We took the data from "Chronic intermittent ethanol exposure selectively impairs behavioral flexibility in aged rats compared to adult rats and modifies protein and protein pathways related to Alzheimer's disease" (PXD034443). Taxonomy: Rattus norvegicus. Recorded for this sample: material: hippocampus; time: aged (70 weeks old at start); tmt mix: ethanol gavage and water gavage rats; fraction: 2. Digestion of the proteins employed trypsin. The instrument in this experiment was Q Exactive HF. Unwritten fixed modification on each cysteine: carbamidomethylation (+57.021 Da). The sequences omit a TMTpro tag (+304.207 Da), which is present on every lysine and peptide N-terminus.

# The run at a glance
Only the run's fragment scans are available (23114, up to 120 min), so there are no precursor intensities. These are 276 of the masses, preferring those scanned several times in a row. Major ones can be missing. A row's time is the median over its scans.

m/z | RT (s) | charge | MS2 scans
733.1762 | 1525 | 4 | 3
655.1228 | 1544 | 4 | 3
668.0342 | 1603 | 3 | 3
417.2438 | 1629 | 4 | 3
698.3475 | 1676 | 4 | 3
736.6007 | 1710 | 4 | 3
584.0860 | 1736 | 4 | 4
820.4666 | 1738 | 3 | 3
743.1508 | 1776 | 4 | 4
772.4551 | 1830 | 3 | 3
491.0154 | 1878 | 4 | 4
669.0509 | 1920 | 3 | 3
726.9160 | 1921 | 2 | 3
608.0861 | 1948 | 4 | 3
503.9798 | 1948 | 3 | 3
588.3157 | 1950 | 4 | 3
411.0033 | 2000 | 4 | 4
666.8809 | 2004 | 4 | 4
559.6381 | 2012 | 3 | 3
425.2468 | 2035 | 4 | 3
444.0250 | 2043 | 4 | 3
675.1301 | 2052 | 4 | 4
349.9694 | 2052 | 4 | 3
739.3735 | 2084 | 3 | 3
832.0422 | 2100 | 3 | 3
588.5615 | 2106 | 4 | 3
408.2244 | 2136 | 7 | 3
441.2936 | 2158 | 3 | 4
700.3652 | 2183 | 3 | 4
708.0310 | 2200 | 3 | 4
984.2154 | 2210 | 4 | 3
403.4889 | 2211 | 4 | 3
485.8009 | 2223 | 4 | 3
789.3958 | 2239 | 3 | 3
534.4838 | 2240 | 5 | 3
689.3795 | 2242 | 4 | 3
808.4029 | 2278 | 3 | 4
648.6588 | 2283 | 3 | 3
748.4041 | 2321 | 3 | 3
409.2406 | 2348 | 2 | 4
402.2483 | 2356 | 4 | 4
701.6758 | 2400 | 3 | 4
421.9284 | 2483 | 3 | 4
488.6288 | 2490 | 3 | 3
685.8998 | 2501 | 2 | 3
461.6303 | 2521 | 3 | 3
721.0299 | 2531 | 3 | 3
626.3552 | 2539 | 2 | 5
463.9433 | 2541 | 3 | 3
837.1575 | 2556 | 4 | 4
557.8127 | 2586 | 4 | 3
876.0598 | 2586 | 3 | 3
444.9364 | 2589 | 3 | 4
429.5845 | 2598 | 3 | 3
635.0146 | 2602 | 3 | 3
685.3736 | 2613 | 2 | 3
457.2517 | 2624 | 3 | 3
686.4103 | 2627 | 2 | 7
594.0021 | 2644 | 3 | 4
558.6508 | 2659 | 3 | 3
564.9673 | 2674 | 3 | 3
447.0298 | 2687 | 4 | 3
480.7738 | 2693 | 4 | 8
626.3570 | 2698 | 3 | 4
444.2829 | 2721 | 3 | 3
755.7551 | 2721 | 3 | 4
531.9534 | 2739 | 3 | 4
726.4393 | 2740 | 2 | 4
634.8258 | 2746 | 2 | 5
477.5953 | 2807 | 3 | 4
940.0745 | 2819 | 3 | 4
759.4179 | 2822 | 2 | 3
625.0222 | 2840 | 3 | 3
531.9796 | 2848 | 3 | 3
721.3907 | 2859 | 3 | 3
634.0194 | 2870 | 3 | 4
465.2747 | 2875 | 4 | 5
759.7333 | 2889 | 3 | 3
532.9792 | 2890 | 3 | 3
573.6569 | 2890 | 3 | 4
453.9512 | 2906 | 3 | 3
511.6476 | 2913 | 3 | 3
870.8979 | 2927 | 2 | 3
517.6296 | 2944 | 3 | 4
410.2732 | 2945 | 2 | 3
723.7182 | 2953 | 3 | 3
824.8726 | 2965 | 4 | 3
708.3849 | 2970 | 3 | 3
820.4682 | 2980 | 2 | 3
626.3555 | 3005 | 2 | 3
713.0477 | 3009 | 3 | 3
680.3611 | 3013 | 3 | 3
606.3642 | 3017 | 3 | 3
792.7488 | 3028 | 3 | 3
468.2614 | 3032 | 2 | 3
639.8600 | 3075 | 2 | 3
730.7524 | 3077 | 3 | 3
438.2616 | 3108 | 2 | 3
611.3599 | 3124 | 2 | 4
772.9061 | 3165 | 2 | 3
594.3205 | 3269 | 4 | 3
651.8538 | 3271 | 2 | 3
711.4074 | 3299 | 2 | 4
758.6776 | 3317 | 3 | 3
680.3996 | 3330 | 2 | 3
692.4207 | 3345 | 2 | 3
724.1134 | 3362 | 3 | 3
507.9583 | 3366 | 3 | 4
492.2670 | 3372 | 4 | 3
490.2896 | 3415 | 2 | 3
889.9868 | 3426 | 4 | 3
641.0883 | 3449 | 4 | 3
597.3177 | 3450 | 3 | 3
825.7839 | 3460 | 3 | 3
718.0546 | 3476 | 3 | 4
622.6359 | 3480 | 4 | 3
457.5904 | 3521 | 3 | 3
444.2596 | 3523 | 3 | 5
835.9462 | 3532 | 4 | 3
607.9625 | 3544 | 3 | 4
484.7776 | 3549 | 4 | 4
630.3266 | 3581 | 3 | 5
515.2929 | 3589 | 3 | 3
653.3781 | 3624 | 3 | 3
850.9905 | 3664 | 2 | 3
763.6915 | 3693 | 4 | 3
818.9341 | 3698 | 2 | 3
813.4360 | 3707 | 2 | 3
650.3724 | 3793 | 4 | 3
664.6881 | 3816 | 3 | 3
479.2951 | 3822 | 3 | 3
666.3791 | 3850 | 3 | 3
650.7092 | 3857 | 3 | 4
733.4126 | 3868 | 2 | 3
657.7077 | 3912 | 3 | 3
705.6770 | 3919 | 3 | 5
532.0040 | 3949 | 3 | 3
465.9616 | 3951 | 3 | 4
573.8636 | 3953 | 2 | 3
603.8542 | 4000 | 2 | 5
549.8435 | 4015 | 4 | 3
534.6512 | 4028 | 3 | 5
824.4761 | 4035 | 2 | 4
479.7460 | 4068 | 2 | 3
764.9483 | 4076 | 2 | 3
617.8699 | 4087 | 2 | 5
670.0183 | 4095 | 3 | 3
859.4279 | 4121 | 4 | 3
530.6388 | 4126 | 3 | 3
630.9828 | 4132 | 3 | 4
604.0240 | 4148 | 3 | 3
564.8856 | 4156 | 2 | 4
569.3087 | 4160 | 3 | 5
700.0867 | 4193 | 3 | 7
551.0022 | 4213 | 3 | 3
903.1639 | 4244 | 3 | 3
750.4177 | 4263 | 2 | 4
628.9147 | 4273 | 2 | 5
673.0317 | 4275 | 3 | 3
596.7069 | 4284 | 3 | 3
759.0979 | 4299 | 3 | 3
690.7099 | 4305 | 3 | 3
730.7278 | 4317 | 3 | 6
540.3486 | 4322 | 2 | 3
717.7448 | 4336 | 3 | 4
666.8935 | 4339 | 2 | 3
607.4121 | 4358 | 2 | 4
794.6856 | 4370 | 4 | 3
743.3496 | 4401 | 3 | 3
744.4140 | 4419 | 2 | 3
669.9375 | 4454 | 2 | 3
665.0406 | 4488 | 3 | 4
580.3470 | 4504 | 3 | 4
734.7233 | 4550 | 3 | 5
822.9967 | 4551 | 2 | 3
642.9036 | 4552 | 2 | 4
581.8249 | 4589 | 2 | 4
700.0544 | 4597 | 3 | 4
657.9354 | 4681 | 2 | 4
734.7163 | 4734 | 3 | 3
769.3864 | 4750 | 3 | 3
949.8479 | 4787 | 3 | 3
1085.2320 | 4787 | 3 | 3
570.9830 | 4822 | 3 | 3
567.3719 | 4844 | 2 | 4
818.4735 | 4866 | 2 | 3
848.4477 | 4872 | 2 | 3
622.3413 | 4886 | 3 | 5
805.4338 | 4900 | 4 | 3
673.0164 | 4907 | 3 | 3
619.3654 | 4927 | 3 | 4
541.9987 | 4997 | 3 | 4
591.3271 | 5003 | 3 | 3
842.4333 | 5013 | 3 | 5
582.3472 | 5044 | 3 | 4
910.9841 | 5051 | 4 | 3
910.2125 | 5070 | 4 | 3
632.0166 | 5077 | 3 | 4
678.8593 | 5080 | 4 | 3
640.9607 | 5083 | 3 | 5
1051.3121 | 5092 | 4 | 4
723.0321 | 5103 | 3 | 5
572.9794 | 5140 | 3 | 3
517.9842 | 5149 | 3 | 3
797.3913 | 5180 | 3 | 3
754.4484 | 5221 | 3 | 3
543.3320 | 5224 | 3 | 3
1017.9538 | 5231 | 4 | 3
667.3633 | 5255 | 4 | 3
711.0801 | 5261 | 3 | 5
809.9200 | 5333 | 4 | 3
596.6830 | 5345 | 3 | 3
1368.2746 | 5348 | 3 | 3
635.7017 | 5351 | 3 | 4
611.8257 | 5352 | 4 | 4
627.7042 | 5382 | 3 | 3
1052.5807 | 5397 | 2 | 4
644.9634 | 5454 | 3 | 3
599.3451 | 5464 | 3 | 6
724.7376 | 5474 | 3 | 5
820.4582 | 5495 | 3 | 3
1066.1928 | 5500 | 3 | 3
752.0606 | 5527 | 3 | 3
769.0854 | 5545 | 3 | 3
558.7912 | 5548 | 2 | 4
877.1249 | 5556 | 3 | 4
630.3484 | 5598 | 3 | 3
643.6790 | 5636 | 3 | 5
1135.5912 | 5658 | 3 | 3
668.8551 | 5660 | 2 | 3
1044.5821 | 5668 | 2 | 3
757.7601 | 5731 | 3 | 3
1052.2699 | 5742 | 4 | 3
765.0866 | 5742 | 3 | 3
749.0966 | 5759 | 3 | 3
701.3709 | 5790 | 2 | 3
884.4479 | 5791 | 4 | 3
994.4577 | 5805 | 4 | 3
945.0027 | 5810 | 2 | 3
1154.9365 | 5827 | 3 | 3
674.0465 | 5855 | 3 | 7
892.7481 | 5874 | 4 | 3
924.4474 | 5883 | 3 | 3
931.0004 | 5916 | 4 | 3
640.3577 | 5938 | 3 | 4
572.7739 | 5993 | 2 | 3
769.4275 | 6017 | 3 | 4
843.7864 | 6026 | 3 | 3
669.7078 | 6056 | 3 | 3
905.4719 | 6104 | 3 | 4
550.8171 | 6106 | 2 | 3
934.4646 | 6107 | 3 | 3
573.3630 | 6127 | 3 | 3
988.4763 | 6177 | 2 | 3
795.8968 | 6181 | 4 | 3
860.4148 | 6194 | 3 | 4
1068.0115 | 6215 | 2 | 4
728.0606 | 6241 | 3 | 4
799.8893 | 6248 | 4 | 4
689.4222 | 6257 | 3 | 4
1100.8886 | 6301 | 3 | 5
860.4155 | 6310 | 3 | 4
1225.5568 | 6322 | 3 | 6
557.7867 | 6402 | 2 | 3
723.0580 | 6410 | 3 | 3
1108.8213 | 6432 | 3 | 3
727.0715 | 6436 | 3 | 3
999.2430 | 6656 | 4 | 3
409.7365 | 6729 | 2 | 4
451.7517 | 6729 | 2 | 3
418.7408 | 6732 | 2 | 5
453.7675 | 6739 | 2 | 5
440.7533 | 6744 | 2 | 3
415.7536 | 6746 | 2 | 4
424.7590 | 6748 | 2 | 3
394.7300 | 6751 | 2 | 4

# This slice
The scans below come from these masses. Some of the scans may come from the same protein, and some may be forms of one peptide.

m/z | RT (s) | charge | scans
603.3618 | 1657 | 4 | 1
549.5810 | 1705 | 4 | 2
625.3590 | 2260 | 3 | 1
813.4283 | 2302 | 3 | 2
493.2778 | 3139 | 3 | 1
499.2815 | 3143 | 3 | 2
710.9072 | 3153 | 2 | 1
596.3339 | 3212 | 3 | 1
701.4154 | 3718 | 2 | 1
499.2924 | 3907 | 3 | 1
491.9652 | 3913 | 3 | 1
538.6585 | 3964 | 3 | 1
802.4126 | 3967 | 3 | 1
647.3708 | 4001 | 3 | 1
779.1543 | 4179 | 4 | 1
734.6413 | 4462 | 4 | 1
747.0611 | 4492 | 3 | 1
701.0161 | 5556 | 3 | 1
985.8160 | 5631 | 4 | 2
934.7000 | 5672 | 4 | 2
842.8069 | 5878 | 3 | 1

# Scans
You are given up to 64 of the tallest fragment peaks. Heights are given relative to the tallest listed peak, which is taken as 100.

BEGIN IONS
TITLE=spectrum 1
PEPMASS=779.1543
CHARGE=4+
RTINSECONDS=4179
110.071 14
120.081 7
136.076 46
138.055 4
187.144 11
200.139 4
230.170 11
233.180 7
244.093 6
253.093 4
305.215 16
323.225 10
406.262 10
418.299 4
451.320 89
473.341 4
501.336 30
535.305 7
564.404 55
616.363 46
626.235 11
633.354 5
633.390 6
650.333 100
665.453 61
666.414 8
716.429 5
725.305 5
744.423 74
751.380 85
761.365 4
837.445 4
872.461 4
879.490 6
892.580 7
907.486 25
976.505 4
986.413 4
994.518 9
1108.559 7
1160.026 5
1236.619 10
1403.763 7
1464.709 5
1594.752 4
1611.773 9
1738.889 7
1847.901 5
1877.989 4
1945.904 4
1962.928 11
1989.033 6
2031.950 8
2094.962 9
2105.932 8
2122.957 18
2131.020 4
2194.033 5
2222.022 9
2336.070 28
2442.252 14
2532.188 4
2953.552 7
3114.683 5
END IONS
Peptide: PVDQYSNQNNFVHDCVNITIK (firm, 99%)
From: Major prion protein (Prnp, P13852)
Peak annotations: imm(H) = 110.071, imm(F) = 120.081, imm(Y) = 136.076, int DQ = 244.093, int HD = 253.093, tag ion = 305.215, y1+ = 451.320, a2+ = 473.341, b2+ = 501.336, y2+ = 564.404, b3+ = 616.363, y3+ = 665.453, a4+ = 716.429, b4+ = 744.423, a5+ = 879.490, y5+ = 892.580, b5+ = 907.486, b6-H2O+ = 976.505, b6+ = 994.518, b7+ = 1108.559, b17-NH3++ = 1160.026, b8+ = 1236.619, y9+ = 1403.763, b10+ = 1464.709, b11-NH3+ = 1594.752, b11+ = 1611.773, b13+ = 1847.901, y13+ = 1877.989, b14-NH3+ = 1945.904, b14+ = 1962.928, y14-NH3+ = 1989.033, a15+ = 2094.962, b15-NH3+ = 2105.932, b15+ = 2122.957, a16+ = 2194.033, b16+ = 2222.022, b17+ = 2336.070, b19-H2O+ = 2532.188

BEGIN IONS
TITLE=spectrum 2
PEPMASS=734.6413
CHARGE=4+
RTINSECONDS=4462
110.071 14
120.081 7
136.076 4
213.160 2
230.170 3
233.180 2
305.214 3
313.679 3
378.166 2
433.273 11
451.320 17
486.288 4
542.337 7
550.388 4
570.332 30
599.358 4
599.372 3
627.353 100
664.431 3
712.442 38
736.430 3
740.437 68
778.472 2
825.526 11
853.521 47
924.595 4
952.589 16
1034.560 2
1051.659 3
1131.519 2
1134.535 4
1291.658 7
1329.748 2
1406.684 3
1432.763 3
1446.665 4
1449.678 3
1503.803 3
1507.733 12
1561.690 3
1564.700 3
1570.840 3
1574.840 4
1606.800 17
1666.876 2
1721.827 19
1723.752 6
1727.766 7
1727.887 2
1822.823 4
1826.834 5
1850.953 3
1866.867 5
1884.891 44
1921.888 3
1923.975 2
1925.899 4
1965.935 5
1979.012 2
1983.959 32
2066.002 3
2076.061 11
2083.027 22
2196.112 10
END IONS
Peptide: GAHGIIVVYDVTDQESFNNVK with a sodium ion in place of a proton (+21.982 Da); the site is not settled (good, 90%)
From: Ras-related protein Rab-1A (Rab1A, Q6NYB7)
Peak annotations: imm(H) = 110.071, imm(F) = 120.081, imm(Y) = 136.076, int IV = 213.160, tag ion = 305.214, int VYD = 378.166, b2+ = 433.273, y1+ = 451.320, a3+ = 542.337, y2+ = 550.388, b3+ = 570.332, a4+ = 599.358, b4+ = 627.353, y3+ = 664.431, a5+ = 712.442, b5+ = 740.437, y4+ = 778.472, a6+ = 825.526, b6+ = 853.521, a7+ = 924.595, b7+ = 952.589, b8+ = 1051.659, b10+ = 1329.748, y9+ = 1406.684, y10+ = 1507.733, y11+ = 1606.800, b13+ = 1666.876, y12+ = 1721.827, y13-H2O+ = 1866.867, y13+ = 1884.891, b15+ = 1923.975, y14-H2O+ = 1965.935, y14+ = 1983.959, y15-NH3+ = 2066.002, y15+ = 2083.027, y16+ = 2196.112

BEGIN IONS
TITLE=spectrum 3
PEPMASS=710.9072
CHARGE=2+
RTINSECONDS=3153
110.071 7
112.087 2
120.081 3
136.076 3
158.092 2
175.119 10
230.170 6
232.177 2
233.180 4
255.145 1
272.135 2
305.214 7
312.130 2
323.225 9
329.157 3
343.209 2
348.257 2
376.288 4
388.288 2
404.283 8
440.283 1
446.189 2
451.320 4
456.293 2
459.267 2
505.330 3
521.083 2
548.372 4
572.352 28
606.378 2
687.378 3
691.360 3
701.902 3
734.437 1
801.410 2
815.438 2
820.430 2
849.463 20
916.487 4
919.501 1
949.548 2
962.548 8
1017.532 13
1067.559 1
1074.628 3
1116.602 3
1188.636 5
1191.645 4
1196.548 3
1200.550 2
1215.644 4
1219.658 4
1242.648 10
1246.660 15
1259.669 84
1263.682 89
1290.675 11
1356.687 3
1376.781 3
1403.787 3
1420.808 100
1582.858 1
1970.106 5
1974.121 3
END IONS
Peptide: VTTQDLIGNR (firm, 99%)
From: DOP1 leucine zipper like protein A (Dop1a, D4A0Y2)
Peak annotations: imm(R-NH3) = 112.087, y1-NH3+ = 158.092, y1+ = 175.119, y2-NH3+ = 272.135, tag ion = 305.214, y3-NH3+ = 329.157, a1+ = 376.288, b1+ = 404.283, int TTQD = 446.189, y4+ = 459.267, b2+ = 505.330, y5+ = 572.352, b3+ = 606.378, y6+ = 687.378, precursor-H2O++ = 701.902, b4+ = 734.437, y7+ = 815.438, b5+ = 849.463, y8+ = 916.487, b6+ = 962.548, y9+ = 1017.532, precursor+ = 1420.808

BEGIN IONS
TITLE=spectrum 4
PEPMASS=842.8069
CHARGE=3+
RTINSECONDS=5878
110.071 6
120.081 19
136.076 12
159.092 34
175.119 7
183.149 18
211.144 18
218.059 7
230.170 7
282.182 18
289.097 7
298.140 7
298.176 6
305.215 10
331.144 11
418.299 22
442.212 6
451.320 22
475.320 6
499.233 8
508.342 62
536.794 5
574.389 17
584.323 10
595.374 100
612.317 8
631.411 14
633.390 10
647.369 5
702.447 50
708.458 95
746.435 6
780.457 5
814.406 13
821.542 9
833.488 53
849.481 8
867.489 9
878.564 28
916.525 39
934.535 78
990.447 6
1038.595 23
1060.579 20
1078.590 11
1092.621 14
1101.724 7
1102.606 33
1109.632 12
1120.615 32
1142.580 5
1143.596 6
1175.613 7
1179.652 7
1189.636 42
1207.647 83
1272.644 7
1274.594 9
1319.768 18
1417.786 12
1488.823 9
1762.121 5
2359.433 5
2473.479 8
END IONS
Peptide: IGVGAMTWSPLACGIISGK (firm, 99%)
From: Voltage-gated potassium channel subunit beta-1 (Kcnab1, P63144)
Peak annotations: imm(W) = 159.092, int PL-CO = 183.149, int PL = 211.144, int CG = 218.059, int PLA = 282.182, int ACG = 289.097, int SPL = 298.176, tag ion = 305.215, int CGI = 331.144, b1+ = 418.299, int PLAC = 442.212, y1+ = 451.320, b2+ = 475.320, int PLACG = 499.233, y2+ = 508.342, b3+ = 574.389, y3+ = 595.374, int PLACGI = 612.317, b4+ = 631.411, b5+ = 702.447, y4+ = 708.458, y5+ = 821.542, b6+ = 833.488, y6+ = 878.564, b7-H2O+ = 916.525, b7+ = 934.535, y7+ = 1038.595, a8+ = 1092.621, b8-H2O+ = 1102.606, y8+ = 1109.632, b8+ = 1120.615, a9+ = 1179.652, b9-H2O+ = 1189.636, b9+ = 1207.647, y10+ = 1319.768, b11+ = 1417.786, b12+ = 1488.823

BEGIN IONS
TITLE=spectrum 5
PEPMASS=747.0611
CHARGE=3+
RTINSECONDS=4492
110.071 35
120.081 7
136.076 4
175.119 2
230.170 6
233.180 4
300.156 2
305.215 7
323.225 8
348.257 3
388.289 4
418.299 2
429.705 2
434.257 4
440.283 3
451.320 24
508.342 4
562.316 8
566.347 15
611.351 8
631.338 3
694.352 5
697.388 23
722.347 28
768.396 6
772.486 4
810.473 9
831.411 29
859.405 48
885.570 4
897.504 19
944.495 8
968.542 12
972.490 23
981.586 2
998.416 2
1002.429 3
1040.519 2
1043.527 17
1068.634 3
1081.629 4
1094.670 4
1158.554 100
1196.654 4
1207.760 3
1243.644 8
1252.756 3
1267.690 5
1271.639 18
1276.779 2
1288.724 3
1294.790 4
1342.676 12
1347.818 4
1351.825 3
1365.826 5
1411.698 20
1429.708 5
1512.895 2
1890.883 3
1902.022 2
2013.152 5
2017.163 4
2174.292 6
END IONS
Peptide: EQCHLADLASLMDK (firm, 99%)
From: Small ribosomal subunit protein mS27 (Mrps27, D4A3E8)
Peak annotations: imm(H) = 110.071, int LAD = 300.156, tag ion = 305.215, b1+ = 434.257, y1+ = 451.320, b2+ = 562.316, y2+ = 566.347, a3+ = 694.352, y3+ = 697.388, b3+ = 722.347, y4+ = 810.473, a4+ = 831.411, b4+ = 859.405, y5+ = 897.504, a5+ = 944.495, y6+ = 968.542, b5+ = 972.490, b6+ = 1043.527, y7+ = 1081.629, b7+ = 1158.554, y8+ = 1196.654, a8+ = 1243.644, y9+ = 1267.690, b8+ = 1271.639, b9+ = 1342.676, b10-H2O+ = 1411.698, b10+ = 1429.708

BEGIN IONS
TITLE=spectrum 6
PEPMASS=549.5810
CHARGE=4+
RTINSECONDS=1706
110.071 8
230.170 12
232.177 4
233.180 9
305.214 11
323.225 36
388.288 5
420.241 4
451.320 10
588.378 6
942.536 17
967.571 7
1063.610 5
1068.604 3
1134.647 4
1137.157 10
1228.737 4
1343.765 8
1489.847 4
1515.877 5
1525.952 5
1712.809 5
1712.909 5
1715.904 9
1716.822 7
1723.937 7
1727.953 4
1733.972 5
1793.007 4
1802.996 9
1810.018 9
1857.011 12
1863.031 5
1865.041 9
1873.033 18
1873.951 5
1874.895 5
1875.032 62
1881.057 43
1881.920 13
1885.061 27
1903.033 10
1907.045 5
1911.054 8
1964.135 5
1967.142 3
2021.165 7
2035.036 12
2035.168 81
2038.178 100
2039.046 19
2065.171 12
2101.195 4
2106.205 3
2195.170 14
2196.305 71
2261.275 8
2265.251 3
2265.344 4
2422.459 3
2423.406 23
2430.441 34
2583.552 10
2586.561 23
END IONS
Peptide: DKDEESKK (good, 90%)
From: SWI/SNF-related matrix-associated actin-dependent regulator of chromatin subfamily A member 4 (Smarca4, Q8K1P7)
Peak annotations: tag ion = 305.214, b1+ = 420.241, y1+ = 451.320, b3+ = 967.571, y5+ = 1228.737, y6+ = 1343.765, b7-NH3+ = 1727.953

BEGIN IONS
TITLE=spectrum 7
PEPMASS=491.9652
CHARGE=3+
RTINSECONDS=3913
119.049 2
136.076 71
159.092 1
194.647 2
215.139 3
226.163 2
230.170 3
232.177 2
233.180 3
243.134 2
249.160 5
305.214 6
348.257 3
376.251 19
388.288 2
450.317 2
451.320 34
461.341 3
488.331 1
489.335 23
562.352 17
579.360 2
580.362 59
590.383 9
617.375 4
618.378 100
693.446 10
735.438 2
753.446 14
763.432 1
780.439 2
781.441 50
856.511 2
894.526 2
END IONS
Peptide: ALEYIEK (firm, 99%)
From: Secretogranin-2 (Scg2, P10362)
Peak annotations: imm(Y) = 136.076, int LE-CO = 215.139, y1++ = 226.163, int LE = 243.134, tag ion = 305.214, a1+ = 348.257, b1+ = 376.251, y1+ = 451.320, a2+ = 461.341, b2+ = 489.335, y2-H2O+ = 562.352, y2+ = 580.362, a3+ = 590.383, b3+ = 618.378, y3+ = 693.446, a4+ = 753.446, b4-H2O+ = 763.432, b4+ = 781.441, y4+ = 856.511, b5+ = 894.526

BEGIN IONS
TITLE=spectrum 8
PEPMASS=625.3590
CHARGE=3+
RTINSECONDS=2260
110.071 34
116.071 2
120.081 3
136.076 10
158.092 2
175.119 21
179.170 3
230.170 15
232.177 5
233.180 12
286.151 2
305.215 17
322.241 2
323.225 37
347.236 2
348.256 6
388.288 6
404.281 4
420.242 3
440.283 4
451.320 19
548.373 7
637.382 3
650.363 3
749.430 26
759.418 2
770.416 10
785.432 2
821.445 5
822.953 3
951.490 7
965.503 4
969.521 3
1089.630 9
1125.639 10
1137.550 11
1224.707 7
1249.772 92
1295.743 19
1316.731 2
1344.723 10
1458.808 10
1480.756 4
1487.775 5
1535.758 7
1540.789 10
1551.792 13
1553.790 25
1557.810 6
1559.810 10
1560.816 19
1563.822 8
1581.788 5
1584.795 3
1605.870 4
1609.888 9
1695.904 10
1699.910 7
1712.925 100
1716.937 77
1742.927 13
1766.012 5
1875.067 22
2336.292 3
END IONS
Peptide: KGESDVAYIQR (firm, 99%)
From: Coiled-coil domain containing 137 (Ccdc137, A0A8I5Y5F8)
Peak annotations: imm(Y) = 136.076, y1-NH3+ = 158.092, y1+ = 175.119, y2-NH3+ = 286.151, tag ion = 305.215, y5+ = 650.363, y6+ = 749.430, y8+ = 951.490, b5+ = 1125.639, y10+ = 1137.550, b6+ = 1224.707, b7+ = 1295.743, b8+ = 1458.808

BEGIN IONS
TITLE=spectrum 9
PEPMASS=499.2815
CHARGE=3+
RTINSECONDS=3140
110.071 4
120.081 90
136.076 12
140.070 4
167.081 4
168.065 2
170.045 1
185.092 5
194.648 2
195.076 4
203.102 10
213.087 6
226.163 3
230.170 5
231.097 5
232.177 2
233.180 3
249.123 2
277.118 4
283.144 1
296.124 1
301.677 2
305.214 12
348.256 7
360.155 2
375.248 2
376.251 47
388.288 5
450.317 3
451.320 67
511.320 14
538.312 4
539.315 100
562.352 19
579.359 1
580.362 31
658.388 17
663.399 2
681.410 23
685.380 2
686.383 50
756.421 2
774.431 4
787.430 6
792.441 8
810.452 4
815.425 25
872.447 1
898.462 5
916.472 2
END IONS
Peptide: AYFETEK (firm, 99%)
From: G1 to S phase transition 1 (Gspt1, M0RC00)
Peak annotations: imm(F) = 120.081, imm(Y) = 136.076, int ET-CO = 203.102, int ET-H2O = 213.087, y1++ = 226.163, int ET = 231.097, int FE-CO = 249.123, int FE = 277.118, tag ion = 305.214, a1+ = 348.256, b1+ = 376.251, y1+ = 451.320, a2+ = 511.320, b2+ = 539.315, y2-H2O+ = 562.352, y2+ = 580.362, a3+ = 658.388, y3-H2O+ = 663.399, y3+ = 681.410, b3+ = 686.383, a4+ = 787.430, y4-H2O+ = 792.441, y4+ = 810.452, b4+ = 815.425, b5-H2O+ = 898.462, b5+ = 916.472

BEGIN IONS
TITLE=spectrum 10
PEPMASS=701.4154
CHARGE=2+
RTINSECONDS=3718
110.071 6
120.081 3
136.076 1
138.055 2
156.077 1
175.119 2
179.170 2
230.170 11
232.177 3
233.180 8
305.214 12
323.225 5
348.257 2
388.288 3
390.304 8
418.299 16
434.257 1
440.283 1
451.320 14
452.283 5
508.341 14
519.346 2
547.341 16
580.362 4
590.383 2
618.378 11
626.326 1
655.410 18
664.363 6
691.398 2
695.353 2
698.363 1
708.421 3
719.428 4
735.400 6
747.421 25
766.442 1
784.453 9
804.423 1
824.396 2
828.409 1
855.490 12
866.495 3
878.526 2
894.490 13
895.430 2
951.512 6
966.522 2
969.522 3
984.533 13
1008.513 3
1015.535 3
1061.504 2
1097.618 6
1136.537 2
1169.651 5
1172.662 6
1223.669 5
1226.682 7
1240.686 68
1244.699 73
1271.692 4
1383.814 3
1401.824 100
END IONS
Peptide: LEAEFGK (firm, 99%)
From: Selenocysteine lyase (Scly, Q68FT9)
Peak annotations: imm(F) = 120.081, tag ion = 305.214, a1+ = 390.304, b1+ = 418.299, y1+ = 451.320, y2+ = 508.341, a2+ = 519.346, b2+ = 547.341, a3+ = 590.383, b3+ = 618.378, y3+ = 655.410, a4+ = 719.428, b4+ = 747.421, y4-H2O+ = 766.442, y4+ = 784.453, y5+ = 855.490, a5+ = 866.495, b5+ = 894.490, b6+ = 951.512, y6-H2O+ = 966.522, y6+ = 984.533, precursor+ = 1401.824

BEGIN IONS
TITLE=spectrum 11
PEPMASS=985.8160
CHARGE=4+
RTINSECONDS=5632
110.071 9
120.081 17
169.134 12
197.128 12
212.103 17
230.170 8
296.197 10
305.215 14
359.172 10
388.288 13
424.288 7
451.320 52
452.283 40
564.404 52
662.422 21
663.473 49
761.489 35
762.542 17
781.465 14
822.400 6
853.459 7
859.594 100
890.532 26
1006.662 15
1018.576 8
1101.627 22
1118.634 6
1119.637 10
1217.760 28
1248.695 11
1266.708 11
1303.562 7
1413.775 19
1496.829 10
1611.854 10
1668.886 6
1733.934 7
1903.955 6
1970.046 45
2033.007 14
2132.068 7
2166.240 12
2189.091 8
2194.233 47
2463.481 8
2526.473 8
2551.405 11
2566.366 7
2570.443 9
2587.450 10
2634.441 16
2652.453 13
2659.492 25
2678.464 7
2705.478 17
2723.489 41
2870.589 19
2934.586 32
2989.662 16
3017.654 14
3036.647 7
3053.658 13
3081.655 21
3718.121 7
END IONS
Peptide: FPLVEQTFFPNHKPM[+15.9949]LTAPNFPVVIK (firm, 99%)
From: Synapsin-3 (Syn3, O70441)
Peak annotations: imm(H) = 110.071, imm(F) = 120.081, int PV-CO = 169.134, int PV = 197.128, int PN = 212.103, int PVV = 296.197, tag ion = 305.215, int FPN = 359.172, a1+ = 424.288, y1+ = 451.320, b1+ = 452.283, y2+ = 564.404, b3+ = 662.422, y3+ = 663.473, b4+ = 761.489, y4+ = 762.542, int PNHK = 781.465, y5+ = 859.594, b5+ = 890.532, y6+ = 1006.662, b7-H2O+ = 1101.627, b7+ = 1119.637, y8+ = 1217.760, b8-H2O+ = 1248.695, b8+ = 1266.708, b9+ = 1413.775, a13+ = 2166.240, b13+ = 2194.233, y17-CH4SO+ = 2463.481, b16+ = 2551.405, b17-H2O+ = 2634.441, b17+ = 2652.453, b18-CH4SO+ = 2659.492, b18-H2O+ = 2705.478, b18+ = 2723.489, b20-CH4SO+ = 2870.589, b20+ = 2934.586, b21-CH4SO+ = 3017.654, a21+ = 3053.658, b21+ = 3081.655

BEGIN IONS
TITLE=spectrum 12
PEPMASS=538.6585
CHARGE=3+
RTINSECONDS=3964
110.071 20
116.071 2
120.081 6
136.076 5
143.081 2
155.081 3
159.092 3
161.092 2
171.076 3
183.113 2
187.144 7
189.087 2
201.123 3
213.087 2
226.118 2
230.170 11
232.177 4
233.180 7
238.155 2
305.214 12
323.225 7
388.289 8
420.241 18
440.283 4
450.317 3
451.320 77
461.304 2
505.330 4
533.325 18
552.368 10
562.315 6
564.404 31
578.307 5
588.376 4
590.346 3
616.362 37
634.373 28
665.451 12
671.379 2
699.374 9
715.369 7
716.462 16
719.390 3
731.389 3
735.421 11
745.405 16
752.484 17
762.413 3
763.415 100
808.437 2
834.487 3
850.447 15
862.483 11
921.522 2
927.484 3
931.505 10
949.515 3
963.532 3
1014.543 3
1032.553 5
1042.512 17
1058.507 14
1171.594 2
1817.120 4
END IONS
Peptide: DLTEVSTLK (firm, 99%)
From: DCC-interacting protein 13-beta (Appl2, B4F779)
Peak annotations: int ST-CO = 161.092, int ST-H2O = 171.076, int ST = 189.087, tag ion = 305.214, b1+ = 420.241, y1+ = 451.320, a2+ = 505.330, b2+ = 533.325, y2+ = 564.404, b3-H2O+ = 616.362, b3+ = 634.373, y3+ = 665.451, a4+ = 735.421, b4-H2O+ = 745.405, y4+ = 752.484, b4+ = 763.415, a5+ = 834.487, b5+ = 862.483, a6+ = 921.522, b6-H2O+ = 931.505, b6+ = 949.515, b7-H2O+ = 1032.553

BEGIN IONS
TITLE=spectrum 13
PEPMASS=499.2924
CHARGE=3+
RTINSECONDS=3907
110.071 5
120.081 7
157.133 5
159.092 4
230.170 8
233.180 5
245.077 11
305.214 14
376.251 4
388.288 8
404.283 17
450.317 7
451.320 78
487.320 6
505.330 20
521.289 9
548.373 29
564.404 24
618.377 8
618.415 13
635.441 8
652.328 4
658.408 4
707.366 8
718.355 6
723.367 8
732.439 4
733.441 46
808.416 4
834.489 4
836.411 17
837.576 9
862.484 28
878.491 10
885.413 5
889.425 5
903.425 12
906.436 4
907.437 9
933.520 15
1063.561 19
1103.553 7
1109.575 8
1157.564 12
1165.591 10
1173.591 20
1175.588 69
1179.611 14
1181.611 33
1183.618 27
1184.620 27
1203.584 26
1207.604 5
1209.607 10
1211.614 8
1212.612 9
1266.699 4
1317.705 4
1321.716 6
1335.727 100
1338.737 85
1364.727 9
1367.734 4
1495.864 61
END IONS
Peptide: unassigned

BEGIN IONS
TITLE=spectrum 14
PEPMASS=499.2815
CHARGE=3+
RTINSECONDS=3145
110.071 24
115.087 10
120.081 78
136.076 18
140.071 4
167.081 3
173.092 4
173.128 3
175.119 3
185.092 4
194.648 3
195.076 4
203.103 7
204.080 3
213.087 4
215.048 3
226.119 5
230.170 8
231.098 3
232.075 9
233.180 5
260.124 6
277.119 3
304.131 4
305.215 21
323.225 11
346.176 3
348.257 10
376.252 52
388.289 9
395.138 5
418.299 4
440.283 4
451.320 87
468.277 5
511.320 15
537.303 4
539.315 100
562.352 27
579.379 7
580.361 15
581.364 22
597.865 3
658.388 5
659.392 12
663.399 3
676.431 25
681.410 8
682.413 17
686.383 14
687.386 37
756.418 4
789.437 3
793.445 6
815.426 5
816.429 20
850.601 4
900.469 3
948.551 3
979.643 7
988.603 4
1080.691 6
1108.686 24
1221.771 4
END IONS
The same precursor as scan 9 and at about the same time. Recurring here: scan 9's b1+, b2+, b3+, b4+, y1+, y2+ and y3+.
Peptide: AYFETEK (firm, 99%)
From: G1 to S phase transition 1 (Gspt1, M0RC00)
Peak annotations: imm(F) = 120.081, imm(Y) = 136.076, int ET-CO = 203.103, int ET-H2O = 213.087, int ET = 231.098, int FE = 277.119, tag ion = 305.215, a1+ = 348.257, b1+ = 376.252, y1+ = 451.320, a2+ = 511.320, b2+ = 539.315, y2-H2O+ = 562.352, y2+ = 580.361, a3+ = 658.388, y3-H2O+ = 663.399, y3+ = 681.410, b3+ = 686.383, b4+ = 815.426

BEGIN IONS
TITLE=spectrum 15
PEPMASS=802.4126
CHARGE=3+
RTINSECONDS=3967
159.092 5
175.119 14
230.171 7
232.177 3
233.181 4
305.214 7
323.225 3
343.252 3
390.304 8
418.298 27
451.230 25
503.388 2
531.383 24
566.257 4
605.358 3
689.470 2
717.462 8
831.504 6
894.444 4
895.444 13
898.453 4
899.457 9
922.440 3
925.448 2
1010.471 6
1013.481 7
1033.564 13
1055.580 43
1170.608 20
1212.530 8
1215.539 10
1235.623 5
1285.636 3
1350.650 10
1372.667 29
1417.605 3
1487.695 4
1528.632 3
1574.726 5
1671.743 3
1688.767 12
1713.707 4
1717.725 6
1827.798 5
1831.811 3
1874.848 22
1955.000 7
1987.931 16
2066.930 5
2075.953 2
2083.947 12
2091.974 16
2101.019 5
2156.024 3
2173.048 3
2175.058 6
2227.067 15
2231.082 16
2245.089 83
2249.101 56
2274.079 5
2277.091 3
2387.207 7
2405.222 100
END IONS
Peptide: LIWNSDSDDGKDFER (firm, 99%)
From: Ribosome-releasing factor 2, mitochondrial (Gfm2, Q5BJP6)
Peak annotations: imm(W) = 159.092, y1+ = 175.119, tag ion = 305.214, a1+ = 390.304, b1+ = 418.298, y3+ = 451.230, a2+ = 503.388, b2+ = 531.383, y4+ = 566.257, int DGK = 605.358, a3+ = 689.470, b3+ = 717.462, b4+ = 831.504, b6+ = 1033.564, y6+ = 1055.580, y7+ = 1170.608, b8+ = 1235.623, y8+ = 1285.636, b9+ = 1350.650, y9+ = 1372.667, y10+ = 1487.695, y11+ = 1574.726, y12-NH3+ = 1671.743, y12+ = 1688.767, y13+ = 1874.848, b12+ = 1955.000, y14+ = 1987.931, precursor+ = 2405.222

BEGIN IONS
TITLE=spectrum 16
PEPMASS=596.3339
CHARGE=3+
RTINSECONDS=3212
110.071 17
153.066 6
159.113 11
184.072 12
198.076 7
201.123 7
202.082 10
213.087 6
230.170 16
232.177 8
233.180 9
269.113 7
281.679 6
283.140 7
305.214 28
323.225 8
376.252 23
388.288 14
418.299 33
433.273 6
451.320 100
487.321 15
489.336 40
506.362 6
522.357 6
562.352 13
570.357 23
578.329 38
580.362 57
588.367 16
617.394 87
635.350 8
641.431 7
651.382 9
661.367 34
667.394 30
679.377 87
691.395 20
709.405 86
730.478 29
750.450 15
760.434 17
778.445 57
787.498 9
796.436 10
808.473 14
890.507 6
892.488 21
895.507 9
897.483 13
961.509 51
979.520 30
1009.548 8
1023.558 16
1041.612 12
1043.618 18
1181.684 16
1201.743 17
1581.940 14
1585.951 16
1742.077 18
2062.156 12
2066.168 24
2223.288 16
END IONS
Peptide: LCTVNSVEEK (firm, 99%)
From: SWI/SNF-related matrix-associated actin-dependent regulator of chromatin subfamily A member 4 (Smarca4, Q8K1P7)
Peak annotations: int NS-H2O = 184.072, int TV = 201.123, int NS = 202.082, y2-H2O++ = 281.679, tag ion = 305.214, b1+ = 418.299, y1+ = 451.320, y2-H2O+ = 562.352, b2+ = 578.329, y2+ = 580.362, a3+ = 651.382, b3-H2O+ = 661.367, b3+ = 679.377, y3-H2O+ = 691.395, y3+ = 709.405, a4+ = 750.450, b4-H2O+ = 760.434, b4+ = 778.445, y4+ = 808.473, b5+ = 892.488, y5+ = 895.507, b6-H2O+ = 961.509, b6+ = 979.520, y6+ = 1009.548

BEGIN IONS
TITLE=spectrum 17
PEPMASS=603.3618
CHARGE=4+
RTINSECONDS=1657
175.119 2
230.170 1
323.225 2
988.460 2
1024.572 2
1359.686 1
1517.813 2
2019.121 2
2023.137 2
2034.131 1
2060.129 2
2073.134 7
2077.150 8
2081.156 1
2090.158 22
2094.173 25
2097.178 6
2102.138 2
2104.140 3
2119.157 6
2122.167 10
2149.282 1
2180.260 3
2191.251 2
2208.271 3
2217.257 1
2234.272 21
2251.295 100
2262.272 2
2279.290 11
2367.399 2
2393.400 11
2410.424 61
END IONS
Peptide: KRPKPGGWNTGGSR (good, 90%)
From: Major prion protein (Prnp, P13852)
Peak annotations: y1+ = 175.119, y10+ = 988.460, y12+ = 1517.813, b12+ = 2149.282, precursor+ = 2410.424

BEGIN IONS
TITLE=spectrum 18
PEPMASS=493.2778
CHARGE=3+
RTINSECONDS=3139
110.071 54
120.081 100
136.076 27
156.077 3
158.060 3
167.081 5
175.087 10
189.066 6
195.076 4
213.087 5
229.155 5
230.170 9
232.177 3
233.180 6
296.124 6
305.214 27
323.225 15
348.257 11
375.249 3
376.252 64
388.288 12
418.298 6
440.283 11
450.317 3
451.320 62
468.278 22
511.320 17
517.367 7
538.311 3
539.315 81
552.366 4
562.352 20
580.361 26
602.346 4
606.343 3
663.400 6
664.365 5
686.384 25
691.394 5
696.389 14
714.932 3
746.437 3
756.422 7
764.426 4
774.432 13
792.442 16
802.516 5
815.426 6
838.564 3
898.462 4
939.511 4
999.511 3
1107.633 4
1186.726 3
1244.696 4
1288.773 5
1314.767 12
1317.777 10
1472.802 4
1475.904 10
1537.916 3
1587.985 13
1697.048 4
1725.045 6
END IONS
Relative to scan 9, this peptide measures about 18.01 Da lighter. The peaks in common include that scan's b1+, b2+, b3+, b4+, y1+ and y2+. Shifted by that mass: scan 9's b5+ to 898.462, y3+ to 663.400, y4+ to 792.442.
Peptide: AYFET[-18.0106]EK (good, 85%)
From: G1 to S phase transition 1 (Gspt1, M0RC00)
Peak annotations: imm(F) = 120.081, imm(Y) = 136.076, int ET[-18.0106]-H2O = 195.076, int ET[-18.0106] = 213.087, tag ion = 305.214, a1+ = 348.257, b1+ = 376.252, y1+ = 451.320, a2+ = 511.320, b2+ = 539.315, y2-H2O+ = 562.352, y2+ = 580.361, y3+ = 663.400, b3+ = 686.384, y4-H2O+ = 774.432, y4+ = 792.442, b4+ = 815.426, b5+ = 898.462, y5+ = 939.511

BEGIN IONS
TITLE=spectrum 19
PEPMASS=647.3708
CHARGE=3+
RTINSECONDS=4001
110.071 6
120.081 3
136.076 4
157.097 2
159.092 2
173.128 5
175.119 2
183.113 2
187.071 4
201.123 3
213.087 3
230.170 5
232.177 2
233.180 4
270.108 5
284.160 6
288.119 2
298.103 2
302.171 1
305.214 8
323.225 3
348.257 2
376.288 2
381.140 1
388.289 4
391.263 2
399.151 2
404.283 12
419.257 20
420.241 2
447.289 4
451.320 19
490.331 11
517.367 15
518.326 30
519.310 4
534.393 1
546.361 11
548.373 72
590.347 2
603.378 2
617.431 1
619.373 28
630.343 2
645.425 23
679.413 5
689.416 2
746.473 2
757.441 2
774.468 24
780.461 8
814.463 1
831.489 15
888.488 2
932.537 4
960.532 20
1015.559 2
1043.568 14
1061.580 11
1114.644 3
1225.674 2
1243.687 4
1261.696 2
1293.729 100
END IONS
Peptide: VLQEGETVTMPK (firm, 99%)
From: Glutathione hydrolase 1 proenzyme (Ggt1, P07314)
Peak annotations: int TV-CO = 173.128, int TV-H2O = 183.113, int EG = 187.071, int TV = 201.123, int GET-H2O = 270.108, int TVT-H2O = 284.160, int GET = 288.119, int TVT = 302.171, tag ion = 305.214, a1+ = 376.288, b1+ = 404.283, y1+ = 451.320, b2+ = 517.367, y2+ = 548.373, a3+ = 617.431, b3+ = 645.425, y3+ = 679.413, a4+ = 746.473, b4-NH3+ = 757.441, b4+ = 774.468, y4+ = 780.461, b5-NH3+ = 814.463, b5+ = 831.489, a6+ = 932.537, b6+ = 960.532, b7-H2O+ = 1043.568, b7+ = 1061.580, b9-H2O+ = 1243.687, b9+ = 1261.696

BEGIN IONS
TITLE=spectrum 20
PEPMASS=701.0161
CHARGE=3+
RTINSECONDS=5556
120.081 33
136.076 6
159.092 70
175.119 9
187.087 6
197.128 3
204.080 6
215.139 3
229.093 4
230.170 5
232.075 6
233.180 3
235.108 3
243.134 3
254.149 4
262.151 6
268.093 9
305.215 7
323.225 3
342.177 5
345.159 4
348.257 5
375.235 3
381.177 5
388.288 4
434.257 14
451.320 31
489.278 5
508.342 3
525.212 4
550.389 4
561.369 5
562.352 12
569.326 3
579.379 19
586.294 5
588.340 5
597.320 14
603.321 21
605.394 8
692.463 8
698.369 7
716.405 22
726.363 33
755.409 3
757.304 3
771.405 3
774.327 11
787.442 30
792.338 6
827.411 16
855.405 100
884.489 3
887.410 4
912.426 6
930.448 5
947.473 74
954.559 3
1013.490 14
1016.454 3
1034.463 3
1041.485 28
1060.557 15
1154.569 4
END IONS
Peptide: EYEEWICAINNISR (firm, 99%)
From: DCC-interacting protein 13-beta (Appl2, B4F779)
Peak annotations: imm(Y) = 136.076, imm(W) = 159.092, y1+ = 175.119, int CA-CO = 204.080, int NN = 229.093, int CA = 232.075, y2+ = 262.151, tag ion = 305.215, int INN = 342.177, int ICA = 345.159, y3+ = 375.235, b1+ = 434.257, y4+ = 489.278, a2+ = 569.326, y5-NH3+ = 586.294, b2+ = 597.320, y5+ = 603.321, a3+ = 698.369, y6+ = 716.405, b3+ = 726.363, y7+ = 787.442, a4+ = 827.411, b4+ = 855.405, y8-NH3+ = 930.448, y8+ = 947.473, a5+ = 1013.490, b5+ = 1041.485, y9+ = 1060.557, b6+ = 1154.569

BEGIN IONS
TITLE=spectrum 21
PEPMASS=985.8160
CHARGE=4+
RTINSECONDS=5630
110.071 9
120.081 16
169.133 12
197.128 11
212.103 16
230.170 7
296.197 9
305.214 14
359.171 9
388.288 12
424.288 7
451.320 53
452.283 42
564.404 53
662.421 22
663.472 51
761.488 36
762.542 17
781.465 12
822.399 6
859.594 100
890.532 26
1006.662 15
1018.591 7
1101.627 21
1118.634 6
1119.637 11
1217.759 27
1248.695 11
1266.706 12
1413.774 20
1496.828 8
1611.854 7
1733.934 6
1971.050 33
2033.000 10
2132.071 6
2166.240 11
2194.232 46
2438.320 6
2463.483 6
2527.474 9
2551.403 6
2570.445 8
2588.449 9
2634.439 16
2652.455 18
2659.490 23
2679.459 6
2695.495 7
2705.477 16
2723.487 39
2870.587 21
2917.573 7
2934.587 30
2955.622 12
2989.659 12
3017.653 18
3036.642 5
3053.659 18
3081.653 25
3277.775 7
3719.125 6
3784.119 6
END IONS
The same precursor as scan 11 and at about the same time. Shared peaks include that scan's b21+, y1+, y2+, y3+, y4+, y5+, y6+ and y8+.
Peptide: FPLVEQTFFPNHKPM[+15.9949]LTAPNFPVVIK (firm, 99%)
From: Synapsin-3 (Syn3, O70441)
Peak annotations: imm(H) = 110.071, imm(F) = 120.081, int PV-CO = 169.133, int PV = 197.128, int PN = 212.103, int PVV = 296.197, tag ion = 305.214, int FPN = 359.171, a1+ = 424.288, y1+ = 451.320, b1+ = 452.283, y2+ = 564.404, b3+ = 662.421, y3+ = 663.472, b4+ = 761.488, y4+ = 762.542, int PNHK = 781.465, y5+ = 859.594, b5+ = 890.532, y6+ = 1006.662, b6+ = 1018.591, b7-H2O+ = 1101.627, b7+ = 1119.637, y8+ = 1217.759, b8-H2O+ = 1248.695, b8+ = 1266.706, b9+ = 1413.774, a13+ = 2166.240, b13+ = 2194.232, b15+ = 2438.320, y17-CH4SO+ = 2463.483, y17+ = 2527.474, b16+ = 2551.403, b17-CH4SO+ = 2588.449, b17-H2O+ = 2634.439, b17+ = 2652.455, b18-CH4SO+ = 2659.490, a18+ = 2695.495, b18-H2O+ = 2705.477, b18+ = 2723.487, b20-CH4SO+ = 2870.587, b20-NH3+ = 2917.573, b20+ = 2934.587, b21-CH4SO+ = 3017.653, a21+ = 3053.659, b21+ = 3081.653, b23+ = 3277.775

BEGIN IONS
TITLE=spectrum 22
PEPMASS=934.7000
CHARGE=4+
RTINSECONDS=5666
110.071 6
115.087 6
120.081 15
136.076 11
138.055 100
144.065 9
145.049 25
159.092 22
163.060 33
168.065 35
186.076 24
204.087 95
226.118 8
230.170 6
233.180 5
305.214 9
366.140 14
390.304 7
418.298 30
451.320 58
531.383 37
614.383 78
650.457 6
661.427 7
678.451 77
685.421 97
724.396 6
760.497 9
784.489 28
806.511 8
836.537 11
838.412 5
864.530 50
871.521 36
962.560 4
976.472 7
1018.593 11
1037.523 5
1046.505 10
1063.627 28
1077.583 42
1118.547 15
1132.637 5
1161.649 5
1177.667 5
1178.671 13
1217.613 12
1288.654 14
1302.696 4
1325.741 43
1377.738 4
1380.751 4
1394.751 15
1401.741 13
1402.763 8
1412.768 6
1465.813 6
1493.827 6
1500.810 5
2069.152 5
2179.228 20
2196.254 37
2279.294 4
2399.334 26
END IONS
Peptide: no reliable match

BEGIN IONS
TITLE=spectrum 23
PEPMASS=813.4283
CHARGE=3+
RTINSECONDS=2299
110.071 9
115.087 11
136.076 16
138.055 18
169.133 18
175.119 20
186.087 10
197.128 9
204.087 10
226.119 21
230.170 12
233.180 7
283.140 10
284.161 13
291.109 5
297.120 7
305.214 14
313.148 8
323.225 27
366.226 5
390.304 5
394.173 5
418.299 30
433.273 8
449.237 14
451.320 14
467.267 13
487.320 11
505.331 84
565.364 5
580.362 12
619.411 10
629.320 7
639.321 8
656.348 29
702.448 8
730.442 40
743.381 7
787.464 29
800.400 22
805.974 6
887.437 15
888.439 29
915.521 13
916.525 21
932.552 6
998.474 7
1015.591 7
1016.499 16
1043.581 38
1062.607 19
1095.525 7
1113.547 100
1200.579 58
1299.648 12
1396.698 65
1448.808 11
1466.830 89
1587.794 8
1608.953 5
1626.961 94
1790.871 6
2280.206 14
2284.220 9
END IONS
Peptide: LSPQGQQPVSPQSGSPQQQR (firm, 99%)
From: Synapsin-3 (Syn3, O70441)
Peak annotations: y1+ = 175.119, int PQG = 283.140, int PVS = 284.161, tag ion = 305.214, a1+ = 390.304, b1+ = 418.299, b2-H2O+ = 487.320, b2+ = 505.331, y5-NH3+ = 639.321, y5+ = 656.348, a4+ = 702.448, b4+ = 730.442, y6+ = 743.381, b5+ = 787.464, y7+ = 800.400, y8+ = 887.437, b6+ = 915.521, y9-NH3+ = 998.474, a7+ = 1015.591, b7+ = 1043.581, y10-NH3+ = 1095.525

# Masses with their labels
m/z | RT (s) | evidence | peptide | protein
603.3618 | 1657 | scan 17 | KRPKPGGWNTGGSR | Prnp
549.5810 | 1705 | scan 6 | DKDEESKK | Smarca4
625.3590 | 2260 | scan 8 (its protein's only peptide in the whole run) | KGESDVAYIQR | Ccdc137 (rests on one peptide)
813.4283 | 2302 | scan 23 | LSPQGQQPVSPQSGSPQQQR | Syn3
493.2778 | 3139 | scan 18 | AYFET[-18.0106]EK | Gspt1
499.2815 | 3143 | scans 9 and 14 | AYFETEK | Gspt1
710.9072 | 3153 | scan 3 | VTTQDLIGNR | Dop1a
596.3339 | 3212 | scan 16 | LCTVNSVEEK | Smarca4
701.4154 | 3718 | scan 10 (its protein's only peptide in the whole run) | LEAEFGK | Scly (rests on one peptide)
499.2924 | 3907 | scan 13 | no label | -
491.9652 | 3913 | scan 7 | ALEYIEK | Scg2
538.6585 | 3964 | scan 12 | DLTEVSTLK | Appl2
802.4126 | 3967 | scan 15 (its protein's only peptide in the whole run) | LIWNSDSDDGKDFER | Gfm2 (rests on one peptide)
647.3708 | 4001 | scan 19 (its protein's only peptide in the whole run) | VLQEGETVTMPK | Ggt1 (rests on one peptide)
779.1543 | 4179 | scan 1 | PVDQYSNQNNFVHDCVNITIK | Prnp
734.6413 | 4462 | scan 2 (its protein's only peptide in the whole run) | GAHGIIVVYDVTDQESFNNVK and a sodium ion in place of a proton (+21.982 Da), position not fixed by the fragments | Rab1A (rests on one peptide)
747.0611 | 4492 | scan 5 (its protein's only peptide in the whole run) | EQCHLADLASLMDK | Mrps27 (rests on one peptide)
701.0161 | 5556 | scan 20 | EYEEWICAINNISR | Appl2
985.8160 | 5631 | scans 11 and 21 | FPLVEQTFFPNHKPM[+15.9949]LTAPNFPVVIK | Syn3
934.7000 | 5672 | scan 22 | no label | -
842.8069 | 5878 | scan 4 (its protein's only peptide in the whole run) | IGVGAMTWSPLACGIISGK | Kcnab1 (rests on one peptide)

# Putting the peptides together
- Scans 1 and 17: 2 peptides of Major prion protein (Prnp, P13852). These scans cover residues 24-37 and 165-185 of its 254 residues.
- Scans 6 and 16: 2 peptides of SWI/SNF-related matrix-associated actin-dependent regulator of chromatin subfamily A member 4 (Smarca4, Q8K1P7). These scans cover residues 1204-1213 and 1399-1406 of its 1613 residues.
- Scans 11, 21 and 23: 2 peptides of Synapsin-3 (Syn3, O70441). These scans cover residues 222-247 and 460-479 of its 579 residues.
- Scans 12 and 20: 2 peptides of DCC-interacting protein 13-beta (Appl2, B4F779). These scans cover residues 122-130 and 362-375 of its 662 residues.